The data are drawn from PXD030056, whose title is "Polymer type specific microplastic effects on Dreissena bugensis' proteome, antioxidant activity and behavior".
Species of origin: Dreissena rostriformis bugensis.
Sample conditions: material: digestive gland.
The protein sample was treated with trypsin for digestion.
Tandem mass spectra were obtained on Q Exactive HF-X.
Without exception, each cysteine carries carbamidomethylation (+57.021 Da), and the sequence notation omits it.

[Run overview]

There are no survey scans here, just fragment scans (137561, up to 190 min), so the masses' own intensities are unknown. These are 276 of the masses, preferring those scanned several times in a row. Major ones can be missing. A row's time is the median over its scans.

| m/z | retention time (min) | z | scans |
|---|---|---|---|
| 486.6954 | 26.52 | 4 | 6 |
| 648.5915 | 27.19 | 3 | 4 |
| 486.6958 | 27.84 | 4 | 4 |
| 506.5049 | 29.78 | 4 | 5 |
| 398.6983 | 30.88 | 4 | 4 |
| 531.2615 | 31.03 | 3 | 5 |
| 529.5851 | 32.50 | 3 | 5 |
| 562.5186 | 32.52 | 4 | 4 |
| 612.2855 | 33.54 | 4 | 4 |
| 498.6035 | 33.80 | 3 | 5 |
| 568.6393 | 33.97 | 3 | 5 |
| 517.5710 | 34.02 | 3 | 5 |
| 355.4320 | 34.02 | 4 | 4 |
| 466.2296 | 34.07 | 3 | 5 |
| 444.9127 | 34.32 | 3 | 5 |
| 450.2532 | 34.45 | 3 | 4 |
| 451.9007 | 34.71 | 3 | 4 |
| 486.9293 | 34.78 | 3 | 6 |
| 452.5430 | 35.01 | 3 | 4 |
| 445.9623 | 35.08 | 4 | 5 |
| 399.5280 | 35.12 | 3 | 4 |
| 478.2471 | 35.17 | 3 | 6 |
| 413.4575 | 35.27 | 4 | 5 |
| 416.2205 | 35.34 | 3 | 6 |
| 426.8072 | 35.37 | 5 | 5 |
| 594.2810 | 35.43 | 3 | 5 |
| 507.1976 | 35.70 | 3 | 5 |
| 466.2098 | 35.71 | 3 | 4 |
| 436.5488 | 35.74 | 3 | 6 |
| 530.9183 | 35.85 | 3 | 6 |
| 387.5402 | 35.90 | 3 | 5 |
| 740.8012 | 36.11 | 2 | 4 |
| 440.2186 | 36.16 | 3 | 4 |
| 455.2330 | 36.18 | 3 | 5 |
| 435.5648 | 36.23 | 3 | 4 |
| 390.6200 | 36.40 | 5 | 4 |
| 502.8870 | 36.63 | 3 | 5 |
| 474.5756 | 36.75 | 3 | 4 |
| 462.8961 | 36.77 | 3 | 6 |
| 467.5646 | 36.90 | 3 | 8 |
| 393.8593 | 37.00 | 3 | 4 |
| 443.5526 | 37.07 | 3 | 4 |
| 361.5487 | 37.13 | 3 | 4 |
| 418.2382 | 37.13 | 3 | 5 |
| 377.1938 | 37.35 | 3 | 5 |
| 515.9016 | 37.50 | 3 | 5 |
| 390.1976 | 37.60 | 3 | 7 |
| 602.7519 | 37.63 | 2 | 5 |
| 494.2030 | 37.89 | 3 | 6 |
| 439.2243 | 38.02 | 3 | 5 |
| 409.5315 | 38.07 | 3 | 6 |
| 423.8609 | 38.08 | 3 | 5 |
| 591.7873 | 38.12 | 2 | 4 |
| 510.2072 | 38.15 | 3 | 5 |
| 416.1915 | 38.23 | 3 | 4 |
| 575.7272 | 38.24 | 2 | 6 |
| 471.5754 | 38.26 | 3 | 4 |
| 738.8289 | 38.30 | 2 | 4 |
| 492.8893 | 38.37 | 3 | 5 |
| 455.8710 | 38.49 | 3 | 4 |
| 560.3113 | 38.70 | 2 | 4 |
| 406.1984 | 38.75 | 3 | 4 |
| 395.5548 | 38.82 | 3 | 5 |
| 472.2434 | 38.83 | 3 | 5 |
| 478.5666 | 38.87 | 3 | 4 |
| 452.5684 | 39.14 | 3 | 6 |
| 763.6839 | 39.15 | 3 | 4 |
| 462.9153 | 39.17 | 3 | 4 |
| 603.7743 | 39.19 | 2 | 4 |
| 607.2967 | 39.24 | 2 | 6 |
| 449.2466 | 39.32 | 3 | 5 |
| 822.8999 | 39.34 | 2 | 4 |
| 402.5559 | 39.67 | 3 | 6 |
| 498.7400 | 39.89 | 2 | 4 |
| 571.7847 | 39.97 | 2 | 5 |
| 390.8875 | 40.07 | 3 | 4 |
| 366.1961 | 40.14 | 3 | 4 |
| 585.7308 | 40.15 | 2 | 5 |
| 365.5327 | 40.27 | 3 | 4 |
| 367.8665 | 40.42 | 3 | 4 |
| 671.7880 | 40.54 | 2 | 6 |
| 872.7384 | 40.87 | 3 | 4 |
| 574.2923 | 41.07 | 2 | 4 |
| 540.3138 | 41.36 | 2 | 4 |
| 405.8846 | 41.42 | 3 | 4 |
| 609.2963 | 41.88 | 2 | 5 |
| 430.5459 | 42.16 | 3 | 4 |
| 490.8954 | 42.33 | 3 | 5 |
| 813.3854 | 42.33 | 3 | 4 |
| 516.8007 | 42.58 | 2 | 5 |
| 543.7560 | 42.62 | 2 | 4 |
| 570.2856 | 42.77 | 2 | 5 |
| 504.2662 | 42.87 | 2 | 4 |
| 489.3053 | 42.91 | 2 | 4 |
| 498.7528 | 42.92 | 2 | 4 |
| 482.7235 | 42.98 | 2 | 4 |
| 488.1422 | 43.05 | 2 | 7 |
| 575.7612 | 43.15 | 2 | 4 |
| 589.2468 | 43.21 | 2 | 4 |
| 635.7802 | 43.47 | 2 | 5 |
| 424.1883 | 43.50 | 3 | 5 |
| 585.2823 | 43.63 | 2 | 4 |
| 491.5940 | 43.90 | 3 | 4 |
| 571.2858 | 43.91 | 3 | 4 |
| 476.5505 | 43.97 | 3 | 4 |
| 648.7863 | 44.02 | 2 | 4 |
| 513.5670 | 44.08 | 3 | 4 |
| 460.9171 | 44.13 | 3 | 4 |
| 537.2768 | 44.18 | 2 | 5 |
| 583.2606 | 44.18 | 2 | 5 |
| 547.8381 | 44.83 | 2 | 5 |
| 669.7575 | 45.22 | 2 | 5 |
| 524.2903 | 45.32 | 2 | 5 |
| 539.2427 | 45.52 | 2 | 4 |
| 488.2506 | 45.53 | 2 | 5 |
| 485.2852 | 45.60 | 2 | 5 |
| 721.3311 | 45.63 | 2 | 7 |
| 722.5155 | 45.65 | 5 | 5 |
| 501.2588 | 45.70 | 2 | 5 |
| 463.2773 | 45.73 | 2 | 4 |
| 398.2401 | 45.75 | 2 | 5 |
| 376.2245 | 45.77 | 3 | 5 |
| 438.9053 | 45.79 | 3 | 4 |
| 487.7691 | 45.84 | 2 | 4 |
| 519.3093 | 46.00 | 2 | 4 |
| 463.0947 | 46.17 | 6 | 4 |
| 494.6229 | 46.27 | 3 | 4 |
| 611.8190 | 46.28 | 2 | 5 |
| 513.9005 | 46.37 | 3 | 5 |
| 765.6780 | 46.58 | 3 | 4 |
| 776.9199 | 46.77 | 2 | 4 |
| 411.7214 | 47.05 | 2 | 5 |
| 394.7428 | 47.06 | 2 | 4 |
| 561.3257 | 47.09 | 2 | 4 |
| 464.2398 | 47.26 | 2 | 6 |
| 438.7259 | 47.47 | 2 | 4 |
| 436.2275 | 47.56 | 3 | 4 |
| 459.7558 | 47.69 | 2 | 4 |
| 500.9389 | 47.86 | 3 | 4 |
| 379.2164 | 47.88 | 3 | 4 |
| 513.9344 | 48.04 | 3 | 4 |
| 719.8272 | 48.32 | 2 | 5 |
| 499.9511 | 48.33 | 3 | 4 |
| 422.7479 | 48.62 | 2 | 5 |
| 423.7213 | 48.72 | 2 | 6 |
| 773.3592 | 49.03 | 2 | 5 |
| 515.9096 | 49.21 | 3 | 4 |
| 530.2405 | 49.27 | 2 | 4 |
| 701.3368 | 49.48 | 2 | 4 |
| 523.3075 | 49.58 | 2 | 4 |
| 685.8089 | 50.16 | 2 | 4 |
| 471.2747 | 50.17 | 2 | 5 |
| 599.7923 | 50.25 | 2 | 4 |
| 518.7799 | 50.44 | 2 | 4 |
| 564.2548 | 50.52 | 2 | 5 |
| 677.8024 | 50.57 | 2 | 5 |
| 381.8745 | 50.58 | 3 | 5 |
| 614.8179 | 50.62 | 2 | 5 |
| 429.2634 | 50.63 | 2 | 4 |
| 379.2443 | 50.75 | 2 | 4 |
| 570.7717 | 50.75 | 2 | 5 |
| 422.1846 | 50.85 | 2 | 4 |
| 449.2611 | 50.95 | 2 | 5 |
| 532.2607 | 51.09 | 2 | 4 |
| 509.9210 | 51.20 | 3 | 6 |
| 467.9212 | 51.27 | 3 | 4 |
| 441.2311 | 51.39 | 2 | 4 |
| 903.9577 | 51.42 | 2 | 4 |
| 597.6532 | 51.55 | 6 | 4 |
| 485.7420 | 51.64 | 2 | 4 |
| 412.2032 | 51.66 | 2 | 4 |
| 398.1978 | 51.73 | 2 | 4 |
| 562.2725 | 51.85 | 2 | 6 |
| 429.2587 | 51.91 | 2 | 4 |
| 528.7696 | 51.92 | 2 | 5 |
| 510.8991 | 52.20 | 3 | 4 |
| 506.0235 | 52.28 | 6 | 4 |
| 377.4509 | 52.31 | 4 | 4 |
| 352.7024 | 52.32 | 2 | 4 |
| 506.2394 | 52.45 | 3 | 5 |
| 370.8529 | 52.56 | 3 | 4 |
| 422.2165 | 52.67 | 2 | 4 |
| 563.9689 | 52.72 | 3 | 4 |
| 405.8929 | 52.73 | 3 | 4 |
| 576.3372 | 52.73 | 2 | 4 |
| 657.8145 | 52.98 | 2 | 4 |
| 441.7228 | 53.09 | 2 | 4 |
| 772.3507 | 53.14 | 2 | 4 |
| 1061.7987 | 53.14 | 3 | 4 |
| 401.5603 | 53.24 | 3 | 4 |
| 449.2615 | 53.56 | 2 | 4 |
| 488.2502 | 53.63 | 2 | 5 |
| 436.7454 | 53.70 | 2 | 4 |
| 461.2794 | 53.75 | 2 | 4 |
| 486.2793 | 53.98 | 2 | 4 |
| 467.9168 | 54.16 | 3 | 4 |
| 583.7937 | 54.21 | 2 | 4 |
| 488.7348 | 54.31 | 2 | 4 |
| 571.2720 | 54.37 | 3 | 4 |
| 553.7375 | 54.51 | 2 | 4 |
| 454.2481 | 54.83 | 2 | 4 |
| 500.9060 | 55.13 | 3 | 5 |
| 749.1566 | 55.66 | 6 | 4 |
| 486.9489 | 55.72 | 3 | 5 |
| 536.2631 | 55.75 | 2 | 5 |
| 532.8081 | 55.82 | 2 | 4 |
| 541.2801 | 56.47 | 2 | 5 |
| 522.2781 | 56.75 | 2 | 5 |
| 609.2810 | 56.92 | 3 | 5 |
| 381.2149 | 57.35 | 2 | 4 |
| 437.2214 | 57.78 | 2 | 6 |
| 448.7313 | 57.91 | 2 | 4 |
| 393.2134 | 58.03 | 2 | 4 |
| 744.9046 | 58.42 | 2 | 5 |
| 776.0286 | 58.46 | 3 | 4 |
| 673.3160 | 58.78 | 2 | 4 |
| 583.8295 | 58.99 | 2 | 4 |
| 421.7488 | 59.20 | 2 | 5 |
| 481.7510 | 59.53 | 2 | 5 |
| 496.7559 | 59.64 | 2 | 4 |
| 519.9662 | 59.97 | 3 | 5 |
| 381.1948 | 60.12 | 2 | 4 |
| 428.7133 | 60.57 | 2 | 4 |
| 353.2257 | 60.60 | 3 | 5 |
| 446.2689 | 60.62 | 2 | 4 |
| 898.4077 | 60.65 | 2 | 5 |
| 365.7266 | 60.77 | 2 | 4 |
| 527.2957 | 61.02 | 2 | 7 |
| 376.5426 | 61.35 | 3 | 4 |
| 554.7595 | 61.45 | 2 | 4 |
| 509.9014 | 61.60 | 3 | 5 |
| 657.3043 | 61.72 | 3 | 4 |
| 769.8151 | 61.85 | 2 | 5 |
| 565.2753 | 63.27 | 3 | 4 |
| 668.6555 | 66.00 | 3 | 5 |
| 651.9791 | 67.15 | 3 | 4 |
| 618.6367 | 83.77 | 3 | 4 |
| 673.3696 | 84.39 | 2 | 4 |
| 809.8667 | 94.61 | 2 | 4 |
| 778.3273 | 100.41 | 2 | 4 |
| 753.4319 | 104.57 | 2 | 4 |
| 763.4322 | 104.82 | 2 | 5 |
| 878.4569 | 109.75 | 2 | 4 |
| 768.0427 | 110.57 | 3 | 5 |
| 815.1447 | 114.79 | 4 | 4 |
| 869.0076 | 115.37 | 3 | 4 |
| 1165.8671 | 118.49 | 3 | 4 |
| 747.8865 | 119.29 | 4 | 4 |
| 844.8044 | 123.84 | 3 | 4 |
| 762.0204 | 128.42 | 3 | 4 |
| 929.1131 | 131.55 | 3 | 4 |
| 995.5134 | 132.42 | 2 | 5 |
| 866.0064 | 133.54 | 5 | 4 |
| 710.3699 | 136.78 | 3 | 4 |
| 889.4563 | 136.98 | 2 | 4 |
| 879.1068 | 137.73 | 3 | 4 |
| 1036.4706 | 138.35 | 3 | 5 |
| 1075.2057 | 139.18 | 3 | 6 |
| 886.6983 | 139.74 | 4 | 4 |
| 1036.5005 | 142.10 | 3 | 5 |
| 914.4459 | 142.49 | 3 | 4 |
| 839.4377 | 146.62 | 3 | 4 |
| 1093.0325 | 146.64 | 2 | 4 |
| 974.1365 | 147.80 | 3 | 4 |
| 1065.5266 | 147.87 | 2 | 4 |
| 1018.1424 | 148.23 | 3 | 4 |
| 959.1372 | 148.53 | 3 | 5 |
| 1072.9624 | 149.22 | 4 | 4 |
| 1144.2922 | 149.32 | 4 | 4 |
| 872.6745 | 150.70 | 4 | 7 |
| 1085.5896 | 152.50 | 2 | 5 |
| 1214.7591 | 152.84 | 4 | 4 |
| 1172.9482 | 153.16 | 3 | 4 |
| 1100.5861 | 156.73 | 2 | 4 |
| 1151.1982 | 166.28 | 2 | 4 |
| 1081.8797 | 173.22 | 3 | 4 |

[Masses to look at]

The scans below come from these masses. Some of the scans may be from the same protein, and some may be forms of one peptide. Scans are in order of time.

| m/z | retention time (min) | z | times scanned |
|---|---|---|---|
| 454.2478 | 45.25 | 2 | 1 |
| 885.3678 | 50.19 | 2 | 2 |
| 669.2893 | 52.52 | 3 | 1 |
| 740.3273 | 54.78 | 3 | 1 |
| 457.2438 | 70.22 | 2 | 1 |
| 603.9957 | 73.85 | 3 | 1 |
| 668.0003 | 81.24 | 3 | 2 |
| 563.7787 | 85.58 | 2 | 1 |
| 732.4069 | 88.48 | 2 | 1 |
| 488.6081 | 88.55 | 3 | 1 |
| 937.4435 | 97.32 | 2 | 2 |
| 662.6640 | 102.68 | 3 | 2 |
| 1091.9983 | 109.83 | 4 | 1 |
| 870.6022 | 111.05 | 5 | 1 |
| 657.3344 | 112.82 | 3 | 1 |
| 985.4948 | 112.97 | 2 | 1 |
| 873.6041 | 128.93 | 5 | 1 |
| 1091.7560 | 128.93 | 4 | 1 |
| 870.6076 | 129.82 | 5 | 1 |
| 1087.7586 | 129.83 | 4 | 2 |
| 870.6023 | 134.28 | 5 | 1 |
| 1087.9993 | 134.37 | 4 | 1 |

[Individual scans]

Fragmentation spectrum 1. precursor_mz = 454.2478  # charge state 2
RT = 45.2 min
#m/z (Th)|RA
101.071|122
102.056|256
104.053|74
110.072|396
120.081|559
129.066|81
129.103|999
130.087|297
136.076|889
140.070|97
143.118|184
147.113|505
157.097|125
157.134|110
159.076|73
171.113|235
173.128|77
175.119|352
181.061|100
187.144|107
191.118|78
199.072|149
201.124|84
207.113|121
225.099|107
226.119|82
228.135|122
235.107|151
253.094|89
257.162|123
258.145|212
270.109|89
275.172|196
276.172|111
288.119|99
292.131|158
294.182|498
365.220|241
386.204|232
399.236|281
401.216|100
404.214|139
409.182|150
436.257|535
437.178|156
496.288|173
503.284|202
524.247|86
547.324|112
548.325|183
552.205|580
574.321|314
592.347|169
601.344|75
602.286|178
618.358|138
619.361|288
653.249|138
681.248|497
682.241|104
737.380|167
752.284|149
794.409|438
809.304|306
Assignments: y1 = 147.11 | y2 = 275.17 | y3 = 404.21 | y4 = 503.28 | y5 = 574.32 | y6 = 737.38 | y7 = 794.41 | b2 = 171.11 | y1-H2O = 129.10 | y1-NH3 = 130.09 | y2-H2O = 257.16 | y2-NH3 = 258.15 | y3-H2O = 386.20 | a2 = 143.12 | internal GYA = 292.13 | imm. Q = 101.07 | imm. E = 102.06 | imm. Y = 136.08
Peptide: LGYAVEQK
Certainty: very high, 99%
Source protein: Calponin-homology (CH) domain-containing protein (DPMN_010357, A0A9D4S1G5, Dreissena polymorpha)

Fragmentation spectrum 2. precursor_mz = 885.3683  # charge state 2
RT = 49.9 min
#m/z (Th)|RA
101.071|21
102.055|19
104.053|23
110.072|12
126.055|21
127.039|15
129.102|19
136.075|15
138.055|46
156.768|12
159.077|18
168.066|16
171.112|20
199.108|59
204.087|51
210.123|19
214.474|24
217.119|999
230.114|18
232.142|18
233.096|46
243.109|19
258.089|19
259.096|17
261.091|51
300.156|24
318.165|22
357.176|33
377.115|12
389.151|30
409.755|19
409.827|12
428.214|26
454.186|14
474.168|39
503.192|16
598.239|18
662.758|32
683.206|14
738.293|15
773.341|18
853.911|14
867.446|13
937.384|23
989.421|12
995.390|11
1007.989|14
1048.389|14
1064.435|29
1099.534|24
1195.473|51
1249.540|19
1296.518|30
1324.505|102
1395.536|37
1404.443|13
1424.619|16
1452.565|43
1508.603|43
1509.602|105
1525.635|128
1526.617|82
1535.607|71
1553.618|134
Assignments: y2 = 217.12 | y3 = 318.17 | b2 = 261.09 | b3 = 389.15 | b4 = 503.19 | b7 = 937.38 | b9 = 1195.47 | b9^2 = 598.24 | b10 = 1324.51 | b10^2 = 662.76 | b11 = 1395.54 | b12 = 1452.57 | b13 = 1553.62 | y1-H2O = 102.06 | y2-H2O = 199.11 | y3-H2O = 300.16 | y4-H2O = 357.18 | y5-H2O = 428.21 | y11-H2O = 1249.54 | b13-H2O = 1535.61 | a2 = 233.10 | a10 = 1296.52 | internal GT = 159.08 | internal AGT = 230.11 | internal QN = 243.11 | imm. Q = 101.07 | imm. M = 104.05 | imm. Y = 136.08
Peptide: MEQNYDREEEAGTPT
Certainty: very high, 99%
Source protein: Calponin-homology (CH) domain-containing protein (DPMN_010357, A0A9D4S1G5, Dreissena polymorpha)

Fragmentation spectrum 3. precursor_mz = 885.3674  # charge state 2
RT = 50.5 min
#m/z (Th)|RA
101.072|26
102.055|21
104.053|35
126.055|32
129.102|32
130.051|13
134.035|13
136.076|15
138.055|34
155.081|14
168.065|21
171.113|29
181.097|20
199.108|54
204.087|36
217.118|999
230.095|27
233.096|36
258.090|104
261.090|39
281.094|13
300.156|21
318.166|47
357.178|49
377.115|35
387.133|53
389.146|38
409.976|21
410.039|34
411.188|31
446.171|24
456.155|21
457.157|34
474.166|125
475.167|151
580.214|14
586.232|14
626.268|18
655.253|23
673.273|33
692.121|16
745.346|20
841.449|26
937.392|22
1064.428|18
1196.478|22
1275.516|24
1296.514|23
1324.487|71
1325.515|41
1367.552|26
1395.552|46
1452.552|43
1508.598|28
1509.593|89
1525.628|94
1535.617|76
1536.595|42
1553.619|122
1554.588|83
The same precursor as scan 2. Shared peaks include scan 2's b3, b7, b10, b11, b12, b13, y2 and y3.
Assignments: y2 = 217.12 | y3 = 318.17 | b2 = 261.09 | b3 = 389.15 | b7 = 937.39 | b10 = 1324.49 | b11 = 1395.55 | b12 = 1452.55 | b13 = 1553.62 | y1-H2O = 102.06 | y2-H2O = 199.11 | y3-H2O = 300.16 | y4-H2O = 357.18 | b13-H2O = 1535.62 | b13-NH3 = 1536.60 | a2 = 233.10 | a10 = 1296.51 | a11 = 1367.55 | a13 = 1525.63 | imm. Q = 101.07 | imm. M = 104.05 | imm. Y = 136.08
Peptide: MEQNYDREEEAGTPT
Certainty: very high, 99%
Source protein: Calponin-homology (CH) domain-containing protein (DPMN_010357, A0A9D4S1G5, Dreissena polymorpha)

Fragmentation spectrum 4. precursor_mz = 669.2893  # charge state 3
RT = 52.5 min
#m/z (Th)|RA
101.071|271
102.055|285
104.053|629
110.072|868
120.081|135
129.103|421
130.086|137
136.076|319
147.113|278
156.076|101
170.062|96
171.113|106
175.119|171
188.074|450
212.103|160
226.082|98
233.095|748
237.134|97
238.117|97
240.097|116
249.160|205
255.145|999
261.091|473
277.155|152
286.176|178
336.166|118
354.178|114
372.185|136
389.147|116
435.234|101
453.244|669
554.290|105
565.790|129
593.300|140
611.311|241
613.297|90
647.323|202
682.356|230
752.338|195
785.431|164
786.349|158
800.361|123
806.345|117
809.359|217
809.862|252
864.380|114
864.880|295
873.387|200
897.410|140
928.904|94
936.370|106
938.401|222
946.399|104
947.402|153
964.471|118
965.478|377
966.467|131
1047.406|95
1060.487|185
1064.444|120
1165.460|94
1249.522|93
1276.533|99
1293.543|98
Compared with scan 2, the neutral mass is about 236.12 Da heavier. Shared peaks include that scan's b2 and b3. Shifted by that mass: that scan's y2 to 453.24 (y4 here), y3 to 554.29 (y5 here).
Assignments: y2 = 255.15 | y4 = 453.24 | y5 = 554.29 | y6 = 611.31 | y7 = 682.36 | y11^2 = 613.30 | y13^2 = 752.34 | y14^2 = 809.36 | y15^2 = 873.39 | b2 = 261.09 | b3 = 389.15 | y2-H2O = 237.13 | y4-H2O = 435.23 | y6-H2O = 593.30 | y14-H2O^2 = 800.36 | y15-H2O^2 = 864.38 | y15-NH3^2 = 864.88 | y16-H2O^2 = 928.90 | b16-NH3^2 = 936.37 | a2 = 233.10 | internal PTH = 336.17 | imm. Q = 101.07 | imm. E = 102.06 | imm. M = 104.05 | imm. H = 110.07 | imm. Y = 136.08 | y14^2 iso1 = 809.86
Peptide: MEQNYDREEEAGTPTHV
Certainty: very high, 99%
Source protein: Calponin-homology (CH) domain-containing protein (DPMN_010357, A0A9D4S1G5, Dreissena polymorpha)

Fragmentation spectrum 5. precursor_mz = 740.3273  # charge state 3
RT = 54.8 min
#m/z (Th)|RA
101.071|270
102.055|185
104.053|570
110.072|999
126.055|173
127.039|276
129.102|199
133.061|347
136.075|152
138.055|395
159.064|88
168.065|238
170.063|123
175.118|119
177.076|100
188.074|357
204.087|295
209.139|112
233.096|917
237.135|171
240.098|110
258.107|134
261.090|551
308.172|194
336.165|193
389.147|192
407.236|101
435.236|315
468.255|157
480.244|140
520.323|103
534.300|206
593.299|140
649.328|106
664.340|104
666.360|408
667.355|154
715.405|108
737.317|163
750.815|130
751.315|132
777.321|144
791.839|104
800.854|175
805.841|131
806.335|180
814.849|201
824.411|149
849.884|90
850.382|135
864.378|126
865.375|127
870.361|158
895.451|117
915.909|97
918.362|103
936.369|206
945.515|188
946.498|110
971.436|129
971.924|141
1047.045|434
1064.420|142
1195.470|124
Compared with scan 4, this peptide measures about 213.11 Da heavier. Shared peaks include that scan's b2 and b3. Shifted by that mass, divided by the ion's charge: scan 4's y2 to 468.26 (y4 here), y4 to 666.36 (y6 here), y6 to 824.41 (y8 here), y7 to 895.45 (y9 here), y14^2 to 915.91 (y16^2 here).
Assignments: y1 = 133.06 | y4 = 468.26 | y6 = 666.36 | y8 = 824.41 | y9 = 895.45 | y16^2 = 915.91 | b2 = 261.09 | b3 = 389.15 | b9 = 1195.47 | b13^2 = 777.32 | y6-NH3 = 649.33 | y15-H2O^2 = 849.88 | y15-NH3^2 = 850.38 | y17-NH3^2 = 971.44 | b16-NH3^2 = 936.37 | a2 = 233.10 | internal HV-CO = 209.14 | internal HV = 237.14 | internal EQ-H2O = 240.10 | internal EQ = 258.11 | internal PTH = 336.17 | internal PTHV = 435.24 | internal PTHVV = 534.30 | imm. Q = 101.07 | imm. E = 102.06 | imm. M = 104.05 | imm. H = 110.07 | imm. Y = 136.08
Peptide: MEQNYDREEEAGTPTHVVN
Certainty: high, 90%
Source protein: Calponin-homology (CH) domain-containing protein (DPMN_010357, A0A9D4S1G5, Dreissena polymorpha)

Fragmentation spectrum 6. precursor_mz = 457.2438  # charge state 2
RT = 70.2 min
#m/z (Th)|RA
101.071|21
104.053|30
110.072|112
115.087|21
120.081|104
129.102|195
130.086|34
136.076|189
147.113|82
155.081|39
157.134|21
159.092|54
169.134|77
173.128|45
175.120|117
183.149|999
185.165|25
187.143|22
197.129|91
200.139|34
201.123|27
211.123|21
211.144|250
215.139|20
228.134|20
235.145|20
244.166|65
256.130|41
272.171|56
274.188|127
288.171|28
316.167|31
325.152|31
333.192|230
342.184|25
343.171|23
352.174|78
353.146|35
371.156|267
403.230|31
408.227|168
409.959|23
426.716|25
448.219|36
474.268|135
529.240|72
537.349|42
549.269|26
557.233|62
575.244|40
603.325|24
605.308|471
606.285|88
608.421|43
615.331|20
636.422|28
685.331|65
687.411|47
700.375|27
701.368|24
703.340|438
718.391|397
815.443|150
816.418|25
Assignments: y1 = 147.11 | y2 = 333.19 | y3 = 448.22 | y4 = 549.27 | y5 = 606.29 | y6 = 703.34 | y6^2 = 352.17 | y7 = 816.42 | b2 = 211.14 | y1-H2O = 129.10 | y1-NH3 = 130.09 | y2-NH3 = 316.17 | y6-H2O = 685.33 | y6-H2O^2 = 343.17 | a2 = 183.15 | internal PGT = 256.13 | internal PGTD = 371.16 | internal PGTDW = 557.23 | imm. W = 159.09
Peptide: PIPGTDWK
Certainty: very high, 99%
Source protein: Calponin-homology (CH) domain-containing protein (DPMN_010357, A0A9D4S1G5, Dreissena polymorpha)

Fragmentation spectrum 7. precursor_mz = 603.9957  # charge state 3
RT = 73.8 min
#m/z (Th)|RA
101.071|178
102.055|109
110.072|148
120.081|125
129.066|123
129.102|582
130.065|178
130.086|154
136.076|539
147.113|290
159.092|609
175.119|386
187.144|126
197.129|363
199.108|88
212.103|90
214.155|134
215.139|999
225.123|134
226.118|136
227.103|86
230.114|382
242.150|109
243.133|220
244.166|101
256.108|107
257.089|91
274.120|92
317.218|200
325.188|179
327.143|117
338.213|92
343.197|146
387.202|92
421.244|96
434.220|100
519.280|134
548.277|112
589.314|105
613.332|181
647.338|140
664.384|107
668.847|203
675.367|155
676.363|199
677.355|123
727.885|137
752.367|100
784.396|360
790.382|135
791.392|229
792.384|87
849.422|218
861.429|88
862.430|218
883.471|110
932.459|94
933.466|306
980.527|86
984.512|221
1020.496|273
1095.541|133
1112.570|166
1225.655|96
Assignments: y1 = 147.11 | y3 = 317.22 | y5 = 519.28 | y6 = 647.34 | y7 = 784.40 | y8 = 883.47 | y9 = 984.51 | y10 = 1112.57 | y11 = 1225.66 | y11^2 = 613.33 | y12^2 = 677.36 | y13^2 = 727.89 | b2 = 243.13 | y1-H2O = 129.10 | y1-NH3 = 130.09 | y10-NH3 = 1095.54 | y10-NH3^2 = 548.28 | y12-NH3^2 = 668.85 | b2-H2O = 225.12 | a1 = 102.06 | a2 = 215.14 | internal LTQ-H2O = 325.19 | internal LTQ = 343.20 | imm. Q = 101.07 | imm. H = 110.07
Peptide: EILTQIQTVHQSDGIK
Certainty: very high, 99%
Source protein: Translin (DPMN_176342, A0A9D4EB35, Dreissena polymorpha)

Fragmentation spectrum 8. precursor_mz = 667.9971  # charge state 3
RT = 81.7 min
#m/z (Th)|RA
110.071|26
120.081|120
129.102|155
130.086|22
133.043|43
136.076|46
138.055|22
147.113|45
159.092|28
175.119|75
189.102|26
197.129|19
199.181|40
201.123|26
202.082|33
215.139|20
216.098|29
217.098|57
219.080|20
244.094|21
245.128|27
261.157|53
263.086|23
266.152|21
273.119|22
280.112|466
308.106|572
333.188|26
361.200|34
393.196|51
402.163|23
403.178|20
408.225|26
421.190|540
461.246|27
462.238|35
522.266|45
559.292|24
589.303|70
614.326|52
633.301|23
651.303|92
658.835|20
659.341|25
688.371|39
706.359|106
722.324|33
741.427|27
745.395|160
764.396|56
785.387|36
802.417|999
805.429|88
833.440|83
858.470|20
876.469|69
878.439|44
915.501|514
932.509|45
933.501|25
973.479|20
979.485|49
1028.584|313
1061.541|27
Assignments: y1 = 147.11 | y2 = 261.16 | y3 = 408.23 | y4 = 522.27 | y5 = 651.30 | y6 = 764.40 | y7 = 878.44 | y8 = 979.49 | b4 = 462.24 | b5 = 559.29 | b6 = 706.36 | b7 = 805.43 | b8 = 876.47 | y1-H2O = 129.10 | y1-NH3 = 130.09 | y5-H2O = 633.30 | b7-CH4SO = 741.43 | imm. F = 120.08
Peptide: KVM[Oxidation]SPFVAM[Oxidation]TNIENFNK
Certainty: very high, 99%
Source protein: Calponin-homology (CH) domain-containing protein (DPMN_010357, A0A9D4S1G5, Dreissena polymorpha)

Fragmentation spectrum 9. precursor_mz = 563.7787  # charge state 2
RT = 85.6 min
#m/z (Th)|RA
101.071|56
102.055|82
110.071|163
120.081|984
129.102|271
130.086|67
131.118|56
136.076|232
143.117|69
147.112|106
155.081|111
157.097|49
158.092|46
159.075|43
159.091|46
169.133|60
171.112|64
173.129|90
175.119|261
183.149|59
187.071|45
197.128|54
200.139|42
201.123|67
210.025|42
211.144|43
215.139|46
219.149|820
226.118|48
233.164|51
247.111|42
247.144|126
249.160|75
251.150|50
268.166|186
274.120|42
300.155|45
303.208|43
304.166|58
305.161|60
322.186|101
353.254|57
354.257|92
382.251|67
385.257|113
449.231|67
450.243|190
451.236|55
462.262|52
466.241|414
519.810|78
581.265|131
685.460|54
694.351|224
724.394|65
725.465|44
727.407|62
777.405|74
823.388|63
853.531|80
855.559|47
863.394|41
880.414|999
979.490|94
Assignments: y1 = 175.12 | y2 = 322.19 | y4 = 466.24 | y5 = 581.27 | y6 = 694.35 | y7 = 823.39 | y8 = 880.41 | y9 = 979.49 | b2 = 247.14 | b3 = 304.17 | y1-NH3 = 158.09 | y2-NH3 = 305.16 | y8-NH3 = 863.39 | a2 = 219.15 | internal VG-CO = 129.10 | internal VG = 157.10 | internal GE-CO = 159.08 | internal GE = 187.07 | internal GEL = 300.16 | imm. E = 102.06 | imm. F = 120.08
Peptide: FVGELDSGFR
Certainty: very high, 99%
Source protein: Translin (DPMN_176342, A0A9D4EB35, Dreissena polymorpha)

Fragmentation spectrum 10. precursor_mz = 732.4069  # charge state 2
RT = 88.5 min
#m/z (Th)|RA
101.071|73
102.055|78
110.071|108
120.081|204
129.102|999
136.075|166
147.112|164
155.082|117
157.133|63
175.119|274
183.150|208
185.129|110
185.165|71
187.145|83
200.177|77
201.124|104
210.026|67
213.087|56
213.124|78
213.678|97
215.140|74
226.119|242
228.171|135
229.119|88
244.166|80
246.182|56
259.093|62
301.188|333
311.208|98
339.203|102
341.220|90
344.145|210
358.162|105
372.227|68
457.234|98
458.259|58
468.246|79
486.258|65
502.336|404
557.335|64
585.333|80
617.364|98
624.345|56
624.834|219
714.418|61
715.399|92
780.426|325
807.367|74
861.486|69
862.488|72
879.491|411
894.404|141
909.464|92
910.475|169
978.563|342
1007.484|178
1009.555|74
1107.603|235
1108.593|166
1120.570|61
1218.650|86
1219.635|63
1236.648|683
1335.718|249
Assignments: y1 = 175.12 | y4 = 502.34 | y5 = 617.36 | y6 = 780.43 | y7 = 879.49 | y8 = 978.56 | y9 = 1107.60 | y10 = 1236.65 | y11 = 1335.72 | b2 = 228.17 | b4 = 486.26 | y3-NH3 = 372.23 | y7-H2O = 861.49 | y10-H2O = 1218.65 | y10-NH3 = 1219.64 | b3-H2O = 339.20 | b4-H2O = 468.25 | a2 = 200.18 | a4 = 458.26 | internal LT-CO = 187.15 | internal VE-CO = 201.12 | internal LT = 215.14 | internal VE = 229.12 | internal EE = 259.09 | internal VEE = 358.16 | imm. E = 102.06 | imm. Y = 136.08 | y7-H2O iso1 = 862.49
Peptide: KVEEVVYDLTIR
Certainty: very high, 99%
Source protein: Translin (DPMN_176342, A0A9D4EB35, Dreissena polymorpha)

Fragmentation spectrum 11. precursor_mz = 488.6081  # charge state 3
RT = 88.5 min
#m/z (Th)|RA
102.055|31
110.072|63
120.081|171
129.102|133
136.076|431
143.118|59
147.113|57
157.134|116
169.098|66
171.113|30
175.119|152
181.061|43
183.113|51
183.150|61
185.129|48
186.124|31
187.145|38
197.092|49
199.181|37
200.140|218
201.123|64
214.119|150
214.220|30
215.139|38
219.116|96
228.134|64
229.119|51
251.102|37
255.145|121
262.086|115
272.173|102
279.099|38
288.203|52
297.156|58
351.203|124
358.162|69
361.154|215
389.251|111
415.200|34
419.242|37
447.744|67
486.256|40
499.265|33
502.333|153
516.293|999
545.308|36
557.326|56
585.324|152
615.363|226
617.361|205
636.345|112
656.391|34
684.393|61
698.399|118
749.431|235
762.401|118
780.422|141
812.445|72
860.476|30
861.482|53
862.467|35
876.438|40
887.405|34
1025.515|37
The same neutral mass as scan 10, at another charge and at about the same time. Recurring here: scan 10's b4, y1, y4, y5 and y6.
Assignments: y1 = 175.12 | y2 = 288.20 | y3 = 389.25 | y4 = 502.33 | y5 = 617.36 | y6 = 780.42 | b4 = 486.26 | b5 = 585.32 | b6 = 684.39 | y3-H2O^2 = 186.12 | y7-H2O = 861.48 | y7-NH3 = 862.47 | b11-H2O^2 = 636.35 | a5 = 557.33 | internal VEE = 358.16 | imm. E = 102.06 | imm. Y = 136.08
Peptide: KVEEVVYDLTIR
Certainty: very high, 99%
Source protein: Translin (DPMN_176342, A0A9D4EB35, Dreissena polymorpha)

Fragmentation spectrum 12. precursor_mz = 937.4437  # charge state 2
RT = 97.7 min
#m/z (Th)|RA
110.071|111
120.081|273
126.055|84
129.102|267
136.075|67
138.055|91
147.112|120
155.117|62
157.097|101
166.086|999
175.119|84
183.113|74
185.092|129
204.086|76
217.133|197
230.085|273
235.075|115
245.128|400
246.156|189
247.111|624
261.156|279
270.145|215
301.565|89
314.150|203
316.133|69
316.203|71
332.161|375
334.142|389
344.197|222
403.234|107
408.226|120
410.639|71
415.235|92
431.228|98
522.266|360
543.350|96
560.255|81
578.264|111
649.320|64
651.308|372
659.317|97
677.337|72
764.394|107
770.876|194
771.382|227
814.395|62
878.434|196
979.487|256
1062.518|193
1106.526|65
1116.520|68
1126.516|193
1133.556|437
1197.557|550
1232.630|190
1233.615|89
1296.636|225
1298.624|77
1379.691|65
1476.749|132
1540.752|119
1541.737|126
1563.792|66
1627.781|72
Compared with scan 8, the neutral mass is about 128.10 Da lighter. Recurring here: scan 8's y1, y2, y3, y4, y5, y6, y7 and y8. Moved by the same mass: that scan's b4 to 334.14 (b3 here), b6 to 578.26 (b5 here), b7 to 677.34 (b6 here).
Assignments: y1 = 147.11 | y2 = 261.16 | y3 = 408.23 | y4 = 522.27 | y5 = 651.31 | y6 = 764.39 | y7 = 878.43 | y8 = 979.49 | y9 = 1126.52 | y10 = 1197.56 | y11 = 1296.64 | y13 = 1540.75 | y13^2 = 770.88 | y14 = 1627.78 | y14^2 = 814.40 | b2 = 247.11 | b3 = 334.14 | b5 = 578.26 | b6 = 677.34 | y1-H2O = 129.10 | y9-CH4SO = 1062.52 | y10-CH4SO = 1133.56 | y11-CH4SO = 1232.63 | y12-CH4SO = 1379.69 | y13-CH4SO = 1476.75 | b2-CH4SO = 183.11 | b3-CH4SO = 270.15 | b3-H2O = 316.13 | b5-H2O = 560.26 | b6-H2O = 659.32 | internal SP-CO = 157.10 | internal SP = 185.09 | internal PF-CO = 217.13 | internal M[Oxidation]S = 235.08 | internal PF = 245.13 | internal SPF-H2O = 314.15 | internal SPF = 332.16 | internal PFV = 344.20 | internal PFVA = 415.24 | internal SPFV = 431.23 | imm. F = 120.08 | y13^2 iso1 = 771.38
Peptide: VM[Oxidation]SPFVAM[Oxidation]TNIENFNK
Certainty: very high, 99%
Source protein: Calponin-homology (CH) domain-containing protein (DPMN_010357, A0A9D4S1G5, Dreissena polymorpha)

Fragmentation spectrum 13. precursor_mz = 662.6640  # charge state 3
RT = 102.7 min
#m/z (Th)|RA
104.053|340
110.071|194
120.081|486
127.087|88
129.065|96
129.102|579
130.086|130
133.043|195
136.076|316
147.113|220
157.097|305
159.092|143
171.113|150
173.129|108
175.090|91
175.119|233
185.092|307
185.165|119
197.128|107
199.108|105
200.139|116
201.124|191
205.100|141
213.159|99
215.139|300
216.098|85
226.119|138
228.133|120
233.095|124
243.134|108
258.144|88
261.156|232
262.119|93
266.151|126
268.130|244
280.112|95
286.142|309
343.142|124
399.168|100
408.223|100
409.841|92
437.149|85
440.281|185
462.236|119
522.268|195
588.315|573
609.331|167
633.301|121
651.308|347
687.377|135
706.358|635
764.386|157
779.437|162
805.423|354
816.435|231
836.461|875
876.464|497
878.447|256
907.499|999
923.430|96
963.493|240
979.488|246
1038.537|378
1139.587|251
Against scan 8, this peptide measures about 16.00 Da lighter. The peaks in common include scan 8's y1, y2, y3, y4, y5, y6, y7 and y8.
Assignments: y1 = 147.11 | y2 = 261.16 | y3 = 408.22 | y4 = 522.27 | y5 = 651.31 | y6 = 764.39 | y7 = 878.45 | y8 = 979.49 | b4 = 462.24 | b6 = 706.36 | b7 = 805.42 | b8 = 876.46 | y1-H2O = 129.10 | y1-NH3 = 130.09 | y5-H2O = 633.30 | imm. M = 104.05 | imm. F = 120.08
Peptide: KVM[Oxidation]SPFVAMTNIENFNK
Certainty: very high, 99%
Source protein: Calponin-homology (CH) domain-containing protein (DPMN_010357, A0A9D4S1G5, Dreissena polymorpha)
Further peaks fit a co-eluting peptide: SPTMAGGLFSISR [z=2] - y1 = 175.12 | b2 = 185.09 | y5 = 609.33 | y7 = 779.44 | y8 = 836.46 | y9 = 907.50 | y10 = 1038.54 | y11 = 1139.59

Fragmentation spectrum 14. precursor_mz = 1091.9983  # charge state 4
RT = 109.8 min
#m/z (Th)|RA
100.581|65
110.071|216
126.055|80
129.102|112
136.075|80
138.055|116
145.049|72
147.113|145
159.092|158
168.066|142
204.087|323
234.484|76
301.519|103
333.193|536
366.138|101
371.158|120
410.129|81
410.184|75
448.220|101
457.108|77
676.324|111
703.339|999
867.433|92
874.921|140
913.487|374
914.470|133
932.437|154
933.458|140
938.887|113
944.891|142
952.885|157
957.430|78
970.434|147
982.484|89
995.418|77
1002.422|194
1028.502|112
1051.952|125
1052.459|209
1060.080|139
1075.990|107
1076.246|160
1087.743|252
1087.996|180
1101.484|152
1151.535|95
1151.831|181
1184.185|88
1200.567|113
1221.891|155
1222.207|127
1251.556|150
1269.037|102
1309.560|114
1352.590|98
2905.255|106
Compared with scan 6, the neutral mass is about 3451.49 Da heavier. Recurring here: that scan's y1, y2, y3 and y6.
Assignments: y1 = 147.11 | y2 = 333.19 | y3 = 448.22 | y6 = 703.34 | y8 = 913.49 | y9 = 1028.50 | y12^2 = 676.32 | y16^2 = 874.92 | y17^2 = 932.44 | b16^2 = 952.89 | b17^2 = 1002.42 | b18^2 = 1051.95 | b21^2 = 1251.56 | y1-H2O = 129.10 | prec-NH3^4 = 1087.74 | internal PGTD = 371.16 | imm. H = 110.07 | imm. Y = 136.08 | imm. W = 159.09 | b18^2 iso1 = 1052.46 | prec-NH3^4 iso1 = 1088.00
Peptide: M[Oxidation]EQNYDREEEAGTPTHVVNWVN[Deamidated]GVLQGEHDPIPGTDWK
Certainty: high, 85%
Source protein: Calponin-homology (CH) domain-containing protein (DPMN_010357, A0A9D4S1G5, Dreissena polymorpha)

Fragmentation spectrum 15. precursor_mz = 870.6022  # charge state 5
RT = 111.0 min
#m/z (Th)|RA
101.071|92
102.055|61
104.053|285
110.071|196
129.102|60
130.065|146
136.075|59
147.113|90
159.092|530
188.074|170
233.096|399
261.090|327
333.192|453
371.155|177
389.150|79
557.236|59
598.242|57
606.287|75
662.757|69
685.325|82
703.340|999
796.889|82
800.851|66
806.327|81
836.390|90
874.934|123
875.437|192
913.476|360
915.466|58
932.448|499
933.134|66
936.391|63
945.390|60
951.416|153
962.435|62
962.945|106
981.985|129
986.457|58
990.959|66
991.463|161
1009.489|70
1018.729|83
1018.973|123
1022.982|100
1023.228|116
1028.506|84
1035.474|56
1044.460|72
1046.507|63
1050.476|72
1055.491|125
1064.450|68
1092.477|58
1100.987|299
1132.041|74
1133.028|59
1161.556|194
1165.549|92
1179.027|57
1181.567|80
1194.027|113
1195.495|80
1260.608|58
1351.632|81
Against scan 14, this peptide measures about 15.99 Da lighter. The peaks in common include that scan's y1, y2, y6, y8, y9, y16^2 and y17^2.
Assignments: y1 = 147.11 | y2 = 333.19 | y5 = 606.29 | y6 = 703.34 | y8 = 913.48 | y9 = 1028.51 | y12 = 1351.63 | y14^2 = 796.89 | y16^2 = 874.93 | y17^2 = 932.45 | y18^2 = 981.99 | y20^2 = 1132.04 | y21^2 = 1181.57 | b2 = 261.09 | b3 = 389.15 | b9^2 = 598.24 | b10^2 = 662.76 | b19^2 = 1100.99 | b20^2 = 1194.03 | y1-H2O = 129.10 | y6-H2O = 685.33 | b19-NH3^2 = 1092.48 | a2 = 233.10 | internal PGTD = 371.16 | internal PGTDW = 557.24 | imm. Q = 101.07 | imm. E = 102.06 | imm. M = 104.05 | imm. H = 110.07 | imm. Y = 136.08 | imm. W = 159.09 | y16^2 iso1 = 875.44
Peptide: MEQNYDREEEAGTPTHVVNWVN[Deamidated]GVLQGEHDPIPGTDWK
Certainty: very high, 98%
Source protein: Calponin-homology (CH) domain-containing protein (DPMN_010357, A0A9D4S1G5, Dreissena polymorpha)

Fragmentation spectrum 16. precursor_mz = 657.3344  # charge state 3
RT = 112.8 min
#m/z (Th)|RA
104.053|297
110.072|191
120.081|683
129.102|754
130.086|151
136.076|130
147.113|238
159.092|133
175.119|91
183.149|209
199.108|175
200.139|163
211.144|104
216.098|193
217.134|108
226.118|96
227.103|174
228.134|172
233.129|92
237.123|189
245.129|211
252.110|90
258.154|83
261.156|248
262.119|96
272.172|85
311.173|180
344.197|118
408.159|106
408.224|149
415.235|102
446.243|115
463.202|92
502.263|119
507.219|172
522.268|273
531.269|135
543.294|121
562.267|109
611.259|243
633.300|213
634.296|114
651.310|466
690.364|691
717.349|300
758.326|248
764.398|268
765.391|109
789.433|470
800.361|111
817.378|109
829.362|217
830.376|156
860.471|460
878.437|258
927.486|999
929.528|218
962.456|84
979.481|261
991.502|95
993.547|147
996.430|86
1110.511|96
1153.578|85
Compared with scan 13, this peptide measures about 15.99 Da lighter. Shared peaks include that scan's y1, y2, y3, y4, y5, y6, y7 and y8. Moved by the same mass: that scan's b4 to 446.24, b6 to 690.36, b7 to 789.43, b8 to 860.47.
Assignments: y1 = 147.11 | y2 = 261.16 | y3 = 408.22 | y4 = 522.27 | y5 = 651.31 | y6 = 764.40 | y7 = 878.44 | y8 = 979.48 | b4 = 446.24 | b5 = 543.29 | b6 = 690.36 | b7 = 789.43 | b8 = 860.47 | b9 = 991.50 | y1-H2O = 129.10 | y1-NH3 = 130.09 | y5-H2O = 633.30 | y8-NH3 = 962.46 | b2-NH3 = 211.14 | internal NI-CO = 200.14 | internal TN = 216.10 | internal PF-CO = 217.13 | internal NI = 228.13 | internal PF = 245.13 | internal NF = 262.12 | internal PFV = 344.20 | internal PFVA = 415.24 | internal MSPF = 463.20 | imm. M = 104.05 | imm. F = 120.08
Peptide: KVMSPFVAMTNIENFNK
Certainty: very high, 99%
Source protein: Calponin-homology (CH) domain-containing protein (DPMN_010357, A0A9D4S1G5, Dreissena polymorpha)
Further peaks fit a co-eluting peptide: HNIMDFAM[Oxidation]PYM[Oxidation]IQVVK [z=3] - b2 = 252.11 | b5 = 611.26 | b6 = 758.33 | b7 = 829.36 | y8 = 993.55

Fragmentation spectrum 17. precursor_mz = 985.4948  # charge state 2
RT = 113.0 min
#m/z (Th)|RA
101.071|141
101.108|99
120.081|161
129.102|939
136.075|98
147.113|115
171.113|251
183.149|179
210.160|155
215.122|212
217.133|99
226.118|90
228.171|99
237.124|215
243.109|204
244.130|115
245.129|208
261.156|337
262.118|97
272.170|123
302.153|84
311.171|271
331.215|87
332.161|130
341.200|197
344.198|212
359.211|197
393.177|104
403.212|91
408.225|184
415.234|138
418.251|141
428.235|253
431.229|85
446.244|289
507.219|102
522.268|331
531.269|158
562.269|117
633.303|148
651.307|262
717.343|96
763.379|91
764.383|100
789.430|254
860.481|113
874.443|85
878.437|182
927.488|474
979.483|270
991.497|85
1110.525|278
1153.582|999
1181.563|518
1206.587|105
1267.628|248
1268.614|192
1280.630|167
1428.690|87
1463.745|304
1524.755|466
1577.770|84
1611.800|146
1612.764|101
The same neutral mass as scan 16, at another charge and at about the same time. Recurring here: that scan's b7, y1, y2, y3, y4, y5, y7 and y8.
Assignments: y1 = 147.11 | y2 = 261.16 | y3 = 408.23 | y4 = 522.27 | y5 = 651.31 | y7 = 878.44 | y8 = 979.48 | y9 = 1110.53 | y10 = 1181.56 | y11 = 1280.63 | y13 = 1524.76 | y14 = 1611.80 | b2 = 228.17 | b3 = 359.21 | b4 = 446.24 | b7 = 789.43 | b11 = 1206.59 | y1-H2O = 129.10 | y2-NH3 = 244.13 | y5-H2O = 633.30 | b2-H2O = 210.16 | b3-H2O = 341.20 | b4-H2O = 428.24 | a1 = 101.11 | a3 = 331.22 | a4 = 418.25 | internal VA = 171.11 | internal PF-CO = 217.13 | internal PF = 245.13 | internal NF = 262.12 | internal VAM = 302.15 | internal SPF = 332.16 | internal PFV = 344.20 | internal PFVA = 415.23 | internal SPFV = 431.23 | imm. F = 120.08
Peptide: KVMSPFVAMTNIENFNK
Certainty: very high, 99%
Source protein: Calponin-homology (CH) domain-containing protein (DPMN_010357, A0A9D4S1G5, Dreissena polymorpha)

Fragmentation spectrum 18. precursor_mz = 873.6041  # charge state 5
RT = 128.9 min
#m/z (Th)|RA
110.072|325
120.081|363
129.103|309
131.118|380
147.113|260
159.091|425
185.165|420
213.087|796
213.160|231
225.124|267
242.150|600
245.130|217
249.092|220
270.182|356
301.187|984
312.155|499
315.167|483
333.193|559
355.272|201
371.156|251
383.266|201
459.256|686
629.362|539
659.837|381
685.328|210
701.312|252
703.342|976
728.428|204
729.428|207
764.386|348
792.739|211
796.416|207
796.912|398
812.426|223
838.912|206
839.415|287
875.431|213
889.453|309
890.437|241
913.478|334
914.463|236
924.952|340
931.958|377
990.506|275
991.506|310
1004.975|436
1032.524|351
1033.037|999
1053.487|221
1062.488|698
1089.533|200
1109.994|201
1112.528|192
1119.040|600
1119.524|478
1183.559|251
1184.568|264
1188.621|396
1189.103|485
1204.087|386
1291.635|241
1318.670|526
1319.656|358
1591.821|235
Relative to scan 14, the neutral mass is about 0.98 Da lighter. The peaks in common include scan 14's y1, y2, y6 and y8. Moved by the same mass, divided by the ion's charge: scan 14's y17^2 to 931.96.
Assignments: y1 = 147.11 | y2 = 333.19 | y6 = 703.34 | y8 = 913.48 | y17^2 = 931.96 | y1-H2O = 129.10 | y6-H2O = 685.33 | b2-CH4SO = 213.09 | a2 = 249.09 | imm. H = 110.07 | imm. W = 159.09
Peptide: M[Oxidation]EQNYDREEEAGTPTHVVNWVNGVLQGEHDPIPGTDWK
Certainty: low, 60%
Source protein: Calponin-homology (CH) domain-containing protein (DPMN_010357, A0A9D4S1G5, Dreissena polymorpha), if the peptide is right

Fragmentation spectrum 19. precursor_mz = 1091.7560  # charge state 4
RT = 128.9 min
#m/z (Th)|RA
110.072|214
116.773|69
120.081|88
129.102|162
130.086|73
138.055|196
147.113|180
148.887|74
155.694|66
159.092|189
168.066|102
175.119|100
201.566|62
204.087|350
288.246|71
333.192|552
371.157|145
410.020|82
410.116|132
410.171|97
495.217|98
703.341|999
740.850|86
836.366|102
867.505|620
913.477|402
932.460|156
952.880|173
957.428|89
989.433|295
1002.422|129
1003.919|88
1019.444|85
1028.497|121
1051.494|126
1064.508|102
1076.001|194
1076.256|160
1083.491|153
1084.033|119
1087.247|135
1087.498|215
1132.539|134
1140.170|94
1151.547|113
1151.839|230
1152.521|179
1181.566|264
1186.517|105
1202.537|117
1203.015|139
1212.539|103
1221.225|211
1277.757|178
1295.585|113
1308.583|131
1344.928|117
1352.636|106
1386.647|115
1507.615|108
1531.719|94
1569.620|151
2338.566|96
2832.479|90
Against scan 14, the neutral mass is about 0.97 Da lighter. The peaks in common include that scan's b16^2, b17^2, y1, y2, y6, y8 and y9.
Assignments: y1 = 147.11 | y2 = 333.19 | y6 = 703.34 | y8 = 913.48 | y9 = 1028.50 | y25^3 = 932.46 | b13 = 1569.62 | b16^2 = 952.88 | b17^2 = 1002.42 | b22^2 = 1308.58 | b24^2 = 1386.65 | b32^3 = 1221.23 | y1-H2O = 129.10 | y1-NH3 = 130.09 | prec-H2O^4 = 1087.25 | prec-NH3^4 = 1087.50 | internal PGTD = 371.16 | imm. H = 110.07 | imm. W = 159.09
Peptide: M[Oxidation]EQNYDREEEAGTPTHVVNWVNGVLQGEHDPIPGTDWK
Certainty: high, 90%
Source protein: Calponin-homology (CH) domain-containing protein (DPMN_010357, A0A9D4S1G5, Dreissena polymorpha)

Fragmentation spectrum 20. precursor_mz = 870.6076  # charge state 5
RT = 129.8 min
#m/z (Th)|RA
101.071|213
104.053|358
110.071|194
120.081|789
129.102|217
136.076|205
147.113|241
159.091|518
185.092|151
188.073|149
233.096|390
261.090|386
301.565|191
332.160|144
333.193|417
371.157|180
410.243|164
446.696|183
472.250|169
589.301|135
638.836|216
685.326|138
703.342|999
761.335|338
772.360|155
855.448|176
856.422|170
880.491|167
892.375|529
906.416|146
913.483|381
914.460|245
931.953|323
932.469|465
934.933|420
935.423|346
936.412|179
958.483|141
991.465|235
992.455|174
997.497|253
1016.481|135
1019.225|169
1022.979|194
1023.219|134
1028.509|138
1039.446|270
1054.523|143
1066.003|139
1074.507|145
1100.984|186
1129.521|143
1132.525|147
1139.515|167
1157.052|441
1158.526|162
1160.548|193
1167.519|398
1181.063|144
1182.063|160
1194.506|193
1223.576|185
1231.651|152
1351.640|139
Assignments: y1 = 147.11 | y2 = 333.19 | y6 = 703.34 | y8 = 913.48 | y9 = 1028.51 | y12 = 1351.64 | y17^2 = 931.95 | y25^3 = 932.47 | b2 = 261.09 | b19^2 = 1100.98 | y1-H2O = 129.10 | y6-H2O = 685.33 | a2 = 233.10 | internal PGTD = 371.16 | imm. Q = 101.07 | imm. M = 104.05 | imm. H = 110.07 | imm. Y = 136.08 | imm. W = 159.09
Peptide: MEQNYDREEEAGTPTHVVNWVNGVLQGEHDPIPGTDWK as its M+1 isotope
Certainty: high, 85%
Source protein: Calponin-homology (CH) domain-containing protein (DPMN_010357, A0A9D4S1G5, Dreissena polymorpha)

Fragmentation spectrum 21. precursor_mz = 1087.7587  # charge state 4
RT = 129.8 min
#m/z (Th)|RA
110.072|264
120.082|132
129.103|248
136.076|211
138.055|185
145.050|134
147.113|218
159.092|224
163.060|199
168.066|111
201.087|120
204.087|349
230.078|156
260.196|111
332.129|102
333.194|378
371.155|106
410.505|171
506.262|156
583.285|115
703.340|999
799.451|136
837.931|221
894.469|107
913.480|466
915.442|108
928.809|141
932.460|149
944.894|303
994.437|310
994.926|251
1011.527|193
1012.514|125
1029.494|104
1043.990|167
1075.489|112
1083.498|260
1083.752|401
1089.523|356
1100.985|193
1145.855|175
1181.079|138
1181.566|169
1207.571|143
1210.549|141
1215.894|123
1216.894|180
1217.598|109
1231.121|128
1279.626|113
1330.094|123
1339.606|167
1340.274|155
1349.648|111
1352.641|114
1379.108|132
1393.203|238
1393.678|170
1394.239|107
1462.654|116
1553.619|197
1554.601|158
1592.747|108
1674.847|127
Compared with scan 15, this peptide measures about 0.97 Da lighter. Shared peaks include scan 15's b19^2, y1, y2, y6 and y8. Moved by the same mass, divided by the ion's charge: scan 15's y21^2 to 1181.08.
Assignments: y1 = 147.11 | y2 = 333.19 | y6 = 703.34 | y8 = 913.48 | y10^2 = 583.29 | y14 = 1592.75 | y21^2 = 1181.08 | y25^3 = 932.46 | b13 = 1553.62 | b16^2 = 944.89 | b17^2 = 994.44 | b19^2 = 1100.99 | b30^3 = 1145.86 | b32^3 = 1215.89 | y1-H2O = 129.10 | y13-NH3 = 1462.65 | prec-NH3^4 = 1083.50 | internal EA = 201.09 | internal PGTD = 371.16 | imm. H = 110.07 | imm. Y = 136.08 | imm. W = 159.09 | prec-NH3^4 iso1 = 1083.75
Peptide: MEQNYDREEEAGTPTHVVNWVNGVLQGEHDPIPGTDWK
Certainty: high, 90%
Source protein: Calponin-homology (CH) domain-containing protein (DPMN_010357, A0A9D4S1G5, Dreissena polymorpha)

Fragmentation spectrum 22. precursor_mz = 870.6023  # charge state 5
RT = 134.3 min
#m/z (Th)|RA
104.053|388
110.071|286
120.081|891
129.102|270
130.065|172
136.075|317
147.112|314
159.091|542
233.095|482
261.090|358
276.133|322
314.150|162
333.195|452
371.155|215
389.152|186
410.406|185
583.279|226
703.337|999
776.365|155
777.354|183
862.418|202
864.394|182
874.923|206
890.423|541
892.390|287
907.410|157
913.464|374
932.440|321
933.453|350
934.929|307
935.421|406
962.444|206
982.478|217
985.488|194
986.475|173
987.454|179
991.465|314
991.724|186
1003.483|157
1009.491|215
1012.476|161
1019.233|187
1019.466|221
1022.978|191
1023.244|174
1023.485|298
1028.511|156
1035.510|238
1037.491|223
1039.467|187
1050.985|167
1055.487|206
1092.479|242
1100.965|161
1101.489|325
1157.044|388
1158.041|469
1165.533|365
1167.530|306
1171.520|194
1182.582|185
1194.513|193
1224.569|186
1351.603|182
The same precursor as scan 15, but 23 min later. Recurring here: scan 15's y1, y2, y6, y8, y9, y12, y16^2 and y17^2.
Assignments: y1 = 147.11 | y2 = 333.20 | y6 = 703.34 | y8 = 913.46 | y9 = 1028.51 | y10^2 = 583.28 | y12 = 1351.60 | y16^2 = 874.92 | y17^2 = 932.44 | y27^3 = 985.49 | b2 = 261.09 | b3 = 389.15 | b19^2 = 1100.97 | y1-H2O = 129.10 | b19-NH3^2 = 1092.48 | a2 = 233.10 | internal PGTD = 371.16 | imm. M = 104.05 | imm. H = 110.07 | imm. Y = 136.08 | imm. W = 159.09
Peptide: MEQNYDREEEAGTPTHVVNWVN[Deamidated]GVLQGEHDPIPGTDWK
Certainty: high, 85%
Source protein: Calponin-homology (CH) domain-containing protein (DPMN_010357, A0A9D4S1G5, Dreissena polymorpha)

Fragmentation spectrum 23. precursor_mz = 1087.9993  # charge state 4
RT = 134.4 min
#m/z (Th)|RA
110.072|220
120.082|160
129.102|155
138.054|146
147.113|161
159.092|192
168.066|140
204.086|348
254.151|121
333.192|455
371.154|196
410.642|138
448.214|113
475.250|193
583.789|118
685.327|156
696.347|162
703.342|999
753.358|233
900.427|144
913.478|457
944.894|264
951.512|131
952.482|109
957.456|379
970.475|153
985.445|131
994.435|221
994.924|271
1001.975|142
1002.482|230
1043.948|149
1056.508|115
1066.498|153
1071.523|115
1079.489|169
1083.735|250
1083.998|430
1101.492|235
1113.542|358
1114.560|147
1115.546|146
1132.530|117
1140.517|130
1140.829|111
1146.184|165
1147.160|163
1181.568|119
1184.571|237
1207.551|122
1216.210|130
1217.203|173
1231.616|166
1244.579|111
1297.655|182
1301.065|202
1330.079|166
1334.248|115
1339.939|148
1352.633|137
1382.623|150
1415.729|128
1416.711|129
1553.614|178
The same neutral mass as scan 15, at another charge, but 23 min later. Shared peaks include that scan's y1, y2, y6, y8 and y21^2.
Assignments: y1 = 147.11 | y2 = 333.19 | y3 = 448.21 | y6 = 703.34 | y8 = 913.48 | y21^2 = 1181.57 | b13 = 1553.61 | b16^2 = 944.89 | b17^2 = 994.44 | b18^2 = 1043.95 | b22^2 = 1301.07 | b25^3 = 957.46 | b30^3 = 1146.18 | b32^3 = 1216.21 | y1-H2O = 129.10 | y6-H2O = 685.33 | y19-NH3^2 = 1066.50 | prec-NH3^4 = 1083.74 | internal PGTD = 371.15 | imm. H = 110.07 | imm. W = 159.09
Peptide: MEQNYDREEEAGTPTHVVNWVN[Deamidated]GVLQGEHDPIPGTDWK
Certainty: moderate, 75%
Other candidates: MEQNYDREEEAGTPTHVVN[Deamidated]WVNGVLQGEHDPIPGTDWK, very low, 10%
Source protein: Calponin-homology (CH) domain-containing protein (DPMN_010357, A0A9D4S1G5, Dreissena polymorpha)

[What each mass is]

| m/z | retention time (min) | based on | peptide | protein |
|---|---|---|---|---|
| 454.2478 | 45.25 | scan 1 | LGYAVEQK | Calponin-homology (CH) domain-containing protein (A0A9D4S1G5) |
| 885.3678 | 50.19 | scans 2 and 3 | MEQNYDREEEAGTPT | Calponin-homology (CH) domain-containing protein (A0A9D4S1G5) |
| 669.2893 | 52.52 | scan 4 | MEQNYDREEEAGTPTHV | Calponin-homology (CH) domain-containing protein (A0A9D4S1G5) |
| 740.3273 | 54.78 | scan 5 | MEQNYDREEEAGTPTHVVN | Calponin-homology (CH) domain-containing protein (A0A9D4S1G5) |
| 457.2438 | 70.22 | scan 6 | PIPGTDWK | Calponin-homology (CH) domain-containing protein (A0A9D4S1G5) |
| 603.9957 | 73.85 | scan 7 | EILTQIQTVHQSDGIK | Translin (A0A9D4EB35) |
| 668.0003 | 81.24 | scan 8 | KVM[Oxidation]SPFVAM[Oxidation]TNIENFNK | Calponin-homology (CH) domain-containing protein (A0A9D4S1G5) |
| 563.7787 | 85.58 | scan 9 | FVGELDSGFR | Translin (A0A9D4EB35) |
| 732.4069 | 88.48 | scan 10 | KVEEVVYDLTIR | Translin (A0A9D4EB35) |
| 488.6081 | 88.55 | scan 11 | KVEEVVYDLTIR | Translin (A0A9D4EB35) |
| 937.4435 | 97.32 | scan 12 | VM[Oxidation]SPFVAM[Oxidation]TNIENFNK | Calponin-homology (CH) domain-containing protein (A0A9D4S1G5) |
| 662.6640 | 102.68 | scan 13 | KVM[Oxidation]SPFVAMTNIENFNK | Calponin-homology (CH) domain-containing protein (A0A9D4S1G5) |
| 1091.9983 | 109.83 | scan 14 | M[Oxidation]EQNYDREEEAGTPTHVVNWVN[Deamidated]GVLQGEHDPIPGTDWK | Calponin-homology (CH) domain-containing protein (A0A9D4S1G5) |
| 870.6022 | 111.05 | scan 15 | MEQNYDREEEAGTPTHVVNWVN[Deamidated]GVLQGEHDPIPGTDWK | Calponin-homology (CH) domain-containing protein (A0A9D4S1G5) |
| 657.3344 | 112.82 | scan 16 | KVMSPFVAMTNIENFNK | Calponin-homology (CH) domain-containing protein (A0A9D4S1G5) |
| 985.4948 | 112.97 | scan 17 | KVMSPFVAMTNIENFNK | Calponin-homology (CH) domain-containing protein (A0A9D4S1G5) |
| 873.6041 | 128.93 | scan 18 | M[Oxidation]EQNYDREEEAGTPTHVVNWVNGVLQGEHDPIPGTDWK (uncertain) | Calponin-homology (CH) domain-containing protein (A0A9D4S1G5), if the peptide is right |
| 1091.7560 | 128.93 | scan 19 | M[Oxidation]EQNYDREEEAGTPTHVVNWVNGVLQGEHDPIPGTDWK | Calponin-homology (CH) domain-containing protein (A0A9D4S1G5) |
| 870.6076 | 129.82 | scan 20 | MEQNYDREEEAGTPTHVVNWVNGVLQGEHDPIPGTDWK as its M+1 isotope | Calponin-homology (CH) domain-containing protein (A0A9D4S1G5) |
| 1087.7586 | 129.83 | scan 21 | MEQNYDREEEAGTPTHVVNWVNGVLQGEHDPIPGTDWK | Calponin-homology (CH) domain-containing protein (A0A9D4S1G5) |
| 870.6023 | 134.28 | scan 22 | MEQNYDREEEAGTPTHVVNWVN[Deamidated]GVLQGEHDPIPGTDWK | Calponin-homology (CH) domain-containing protein (A0A9D4S1G5) |
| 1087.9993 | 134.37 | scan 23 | MEQNYDREEEAGTPTHVVNWVN[Deamidated]GVLQGEHDPIPGTDWK (site uncertain) | Calponin-homology (CH) domain-containing protein (A0A9D4S1G5) |

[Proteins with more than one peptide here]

- Scans 1, 2, 3, 4, 5, 6, 8, 12, 13, 14, 15, 16, 17, 19, 20, 21, 22 and 23: 8 peptides of Calponin-homology (CH) domain-containing protein (DPMN_010357, A0A9D4S1G5, Dreissena polymorpha). These scans cover residues 12-57 and 90-106 of its 166 residues. Scan 18 may belong here too.
- Scans 7, 9, 10 and 11: 3 peptides of Translin (DPMN_176342, A0A9D4EB35, Dreissena polymorpha). These scans cover residues 15-30, 151-160 and 182-193 of its 199 residues.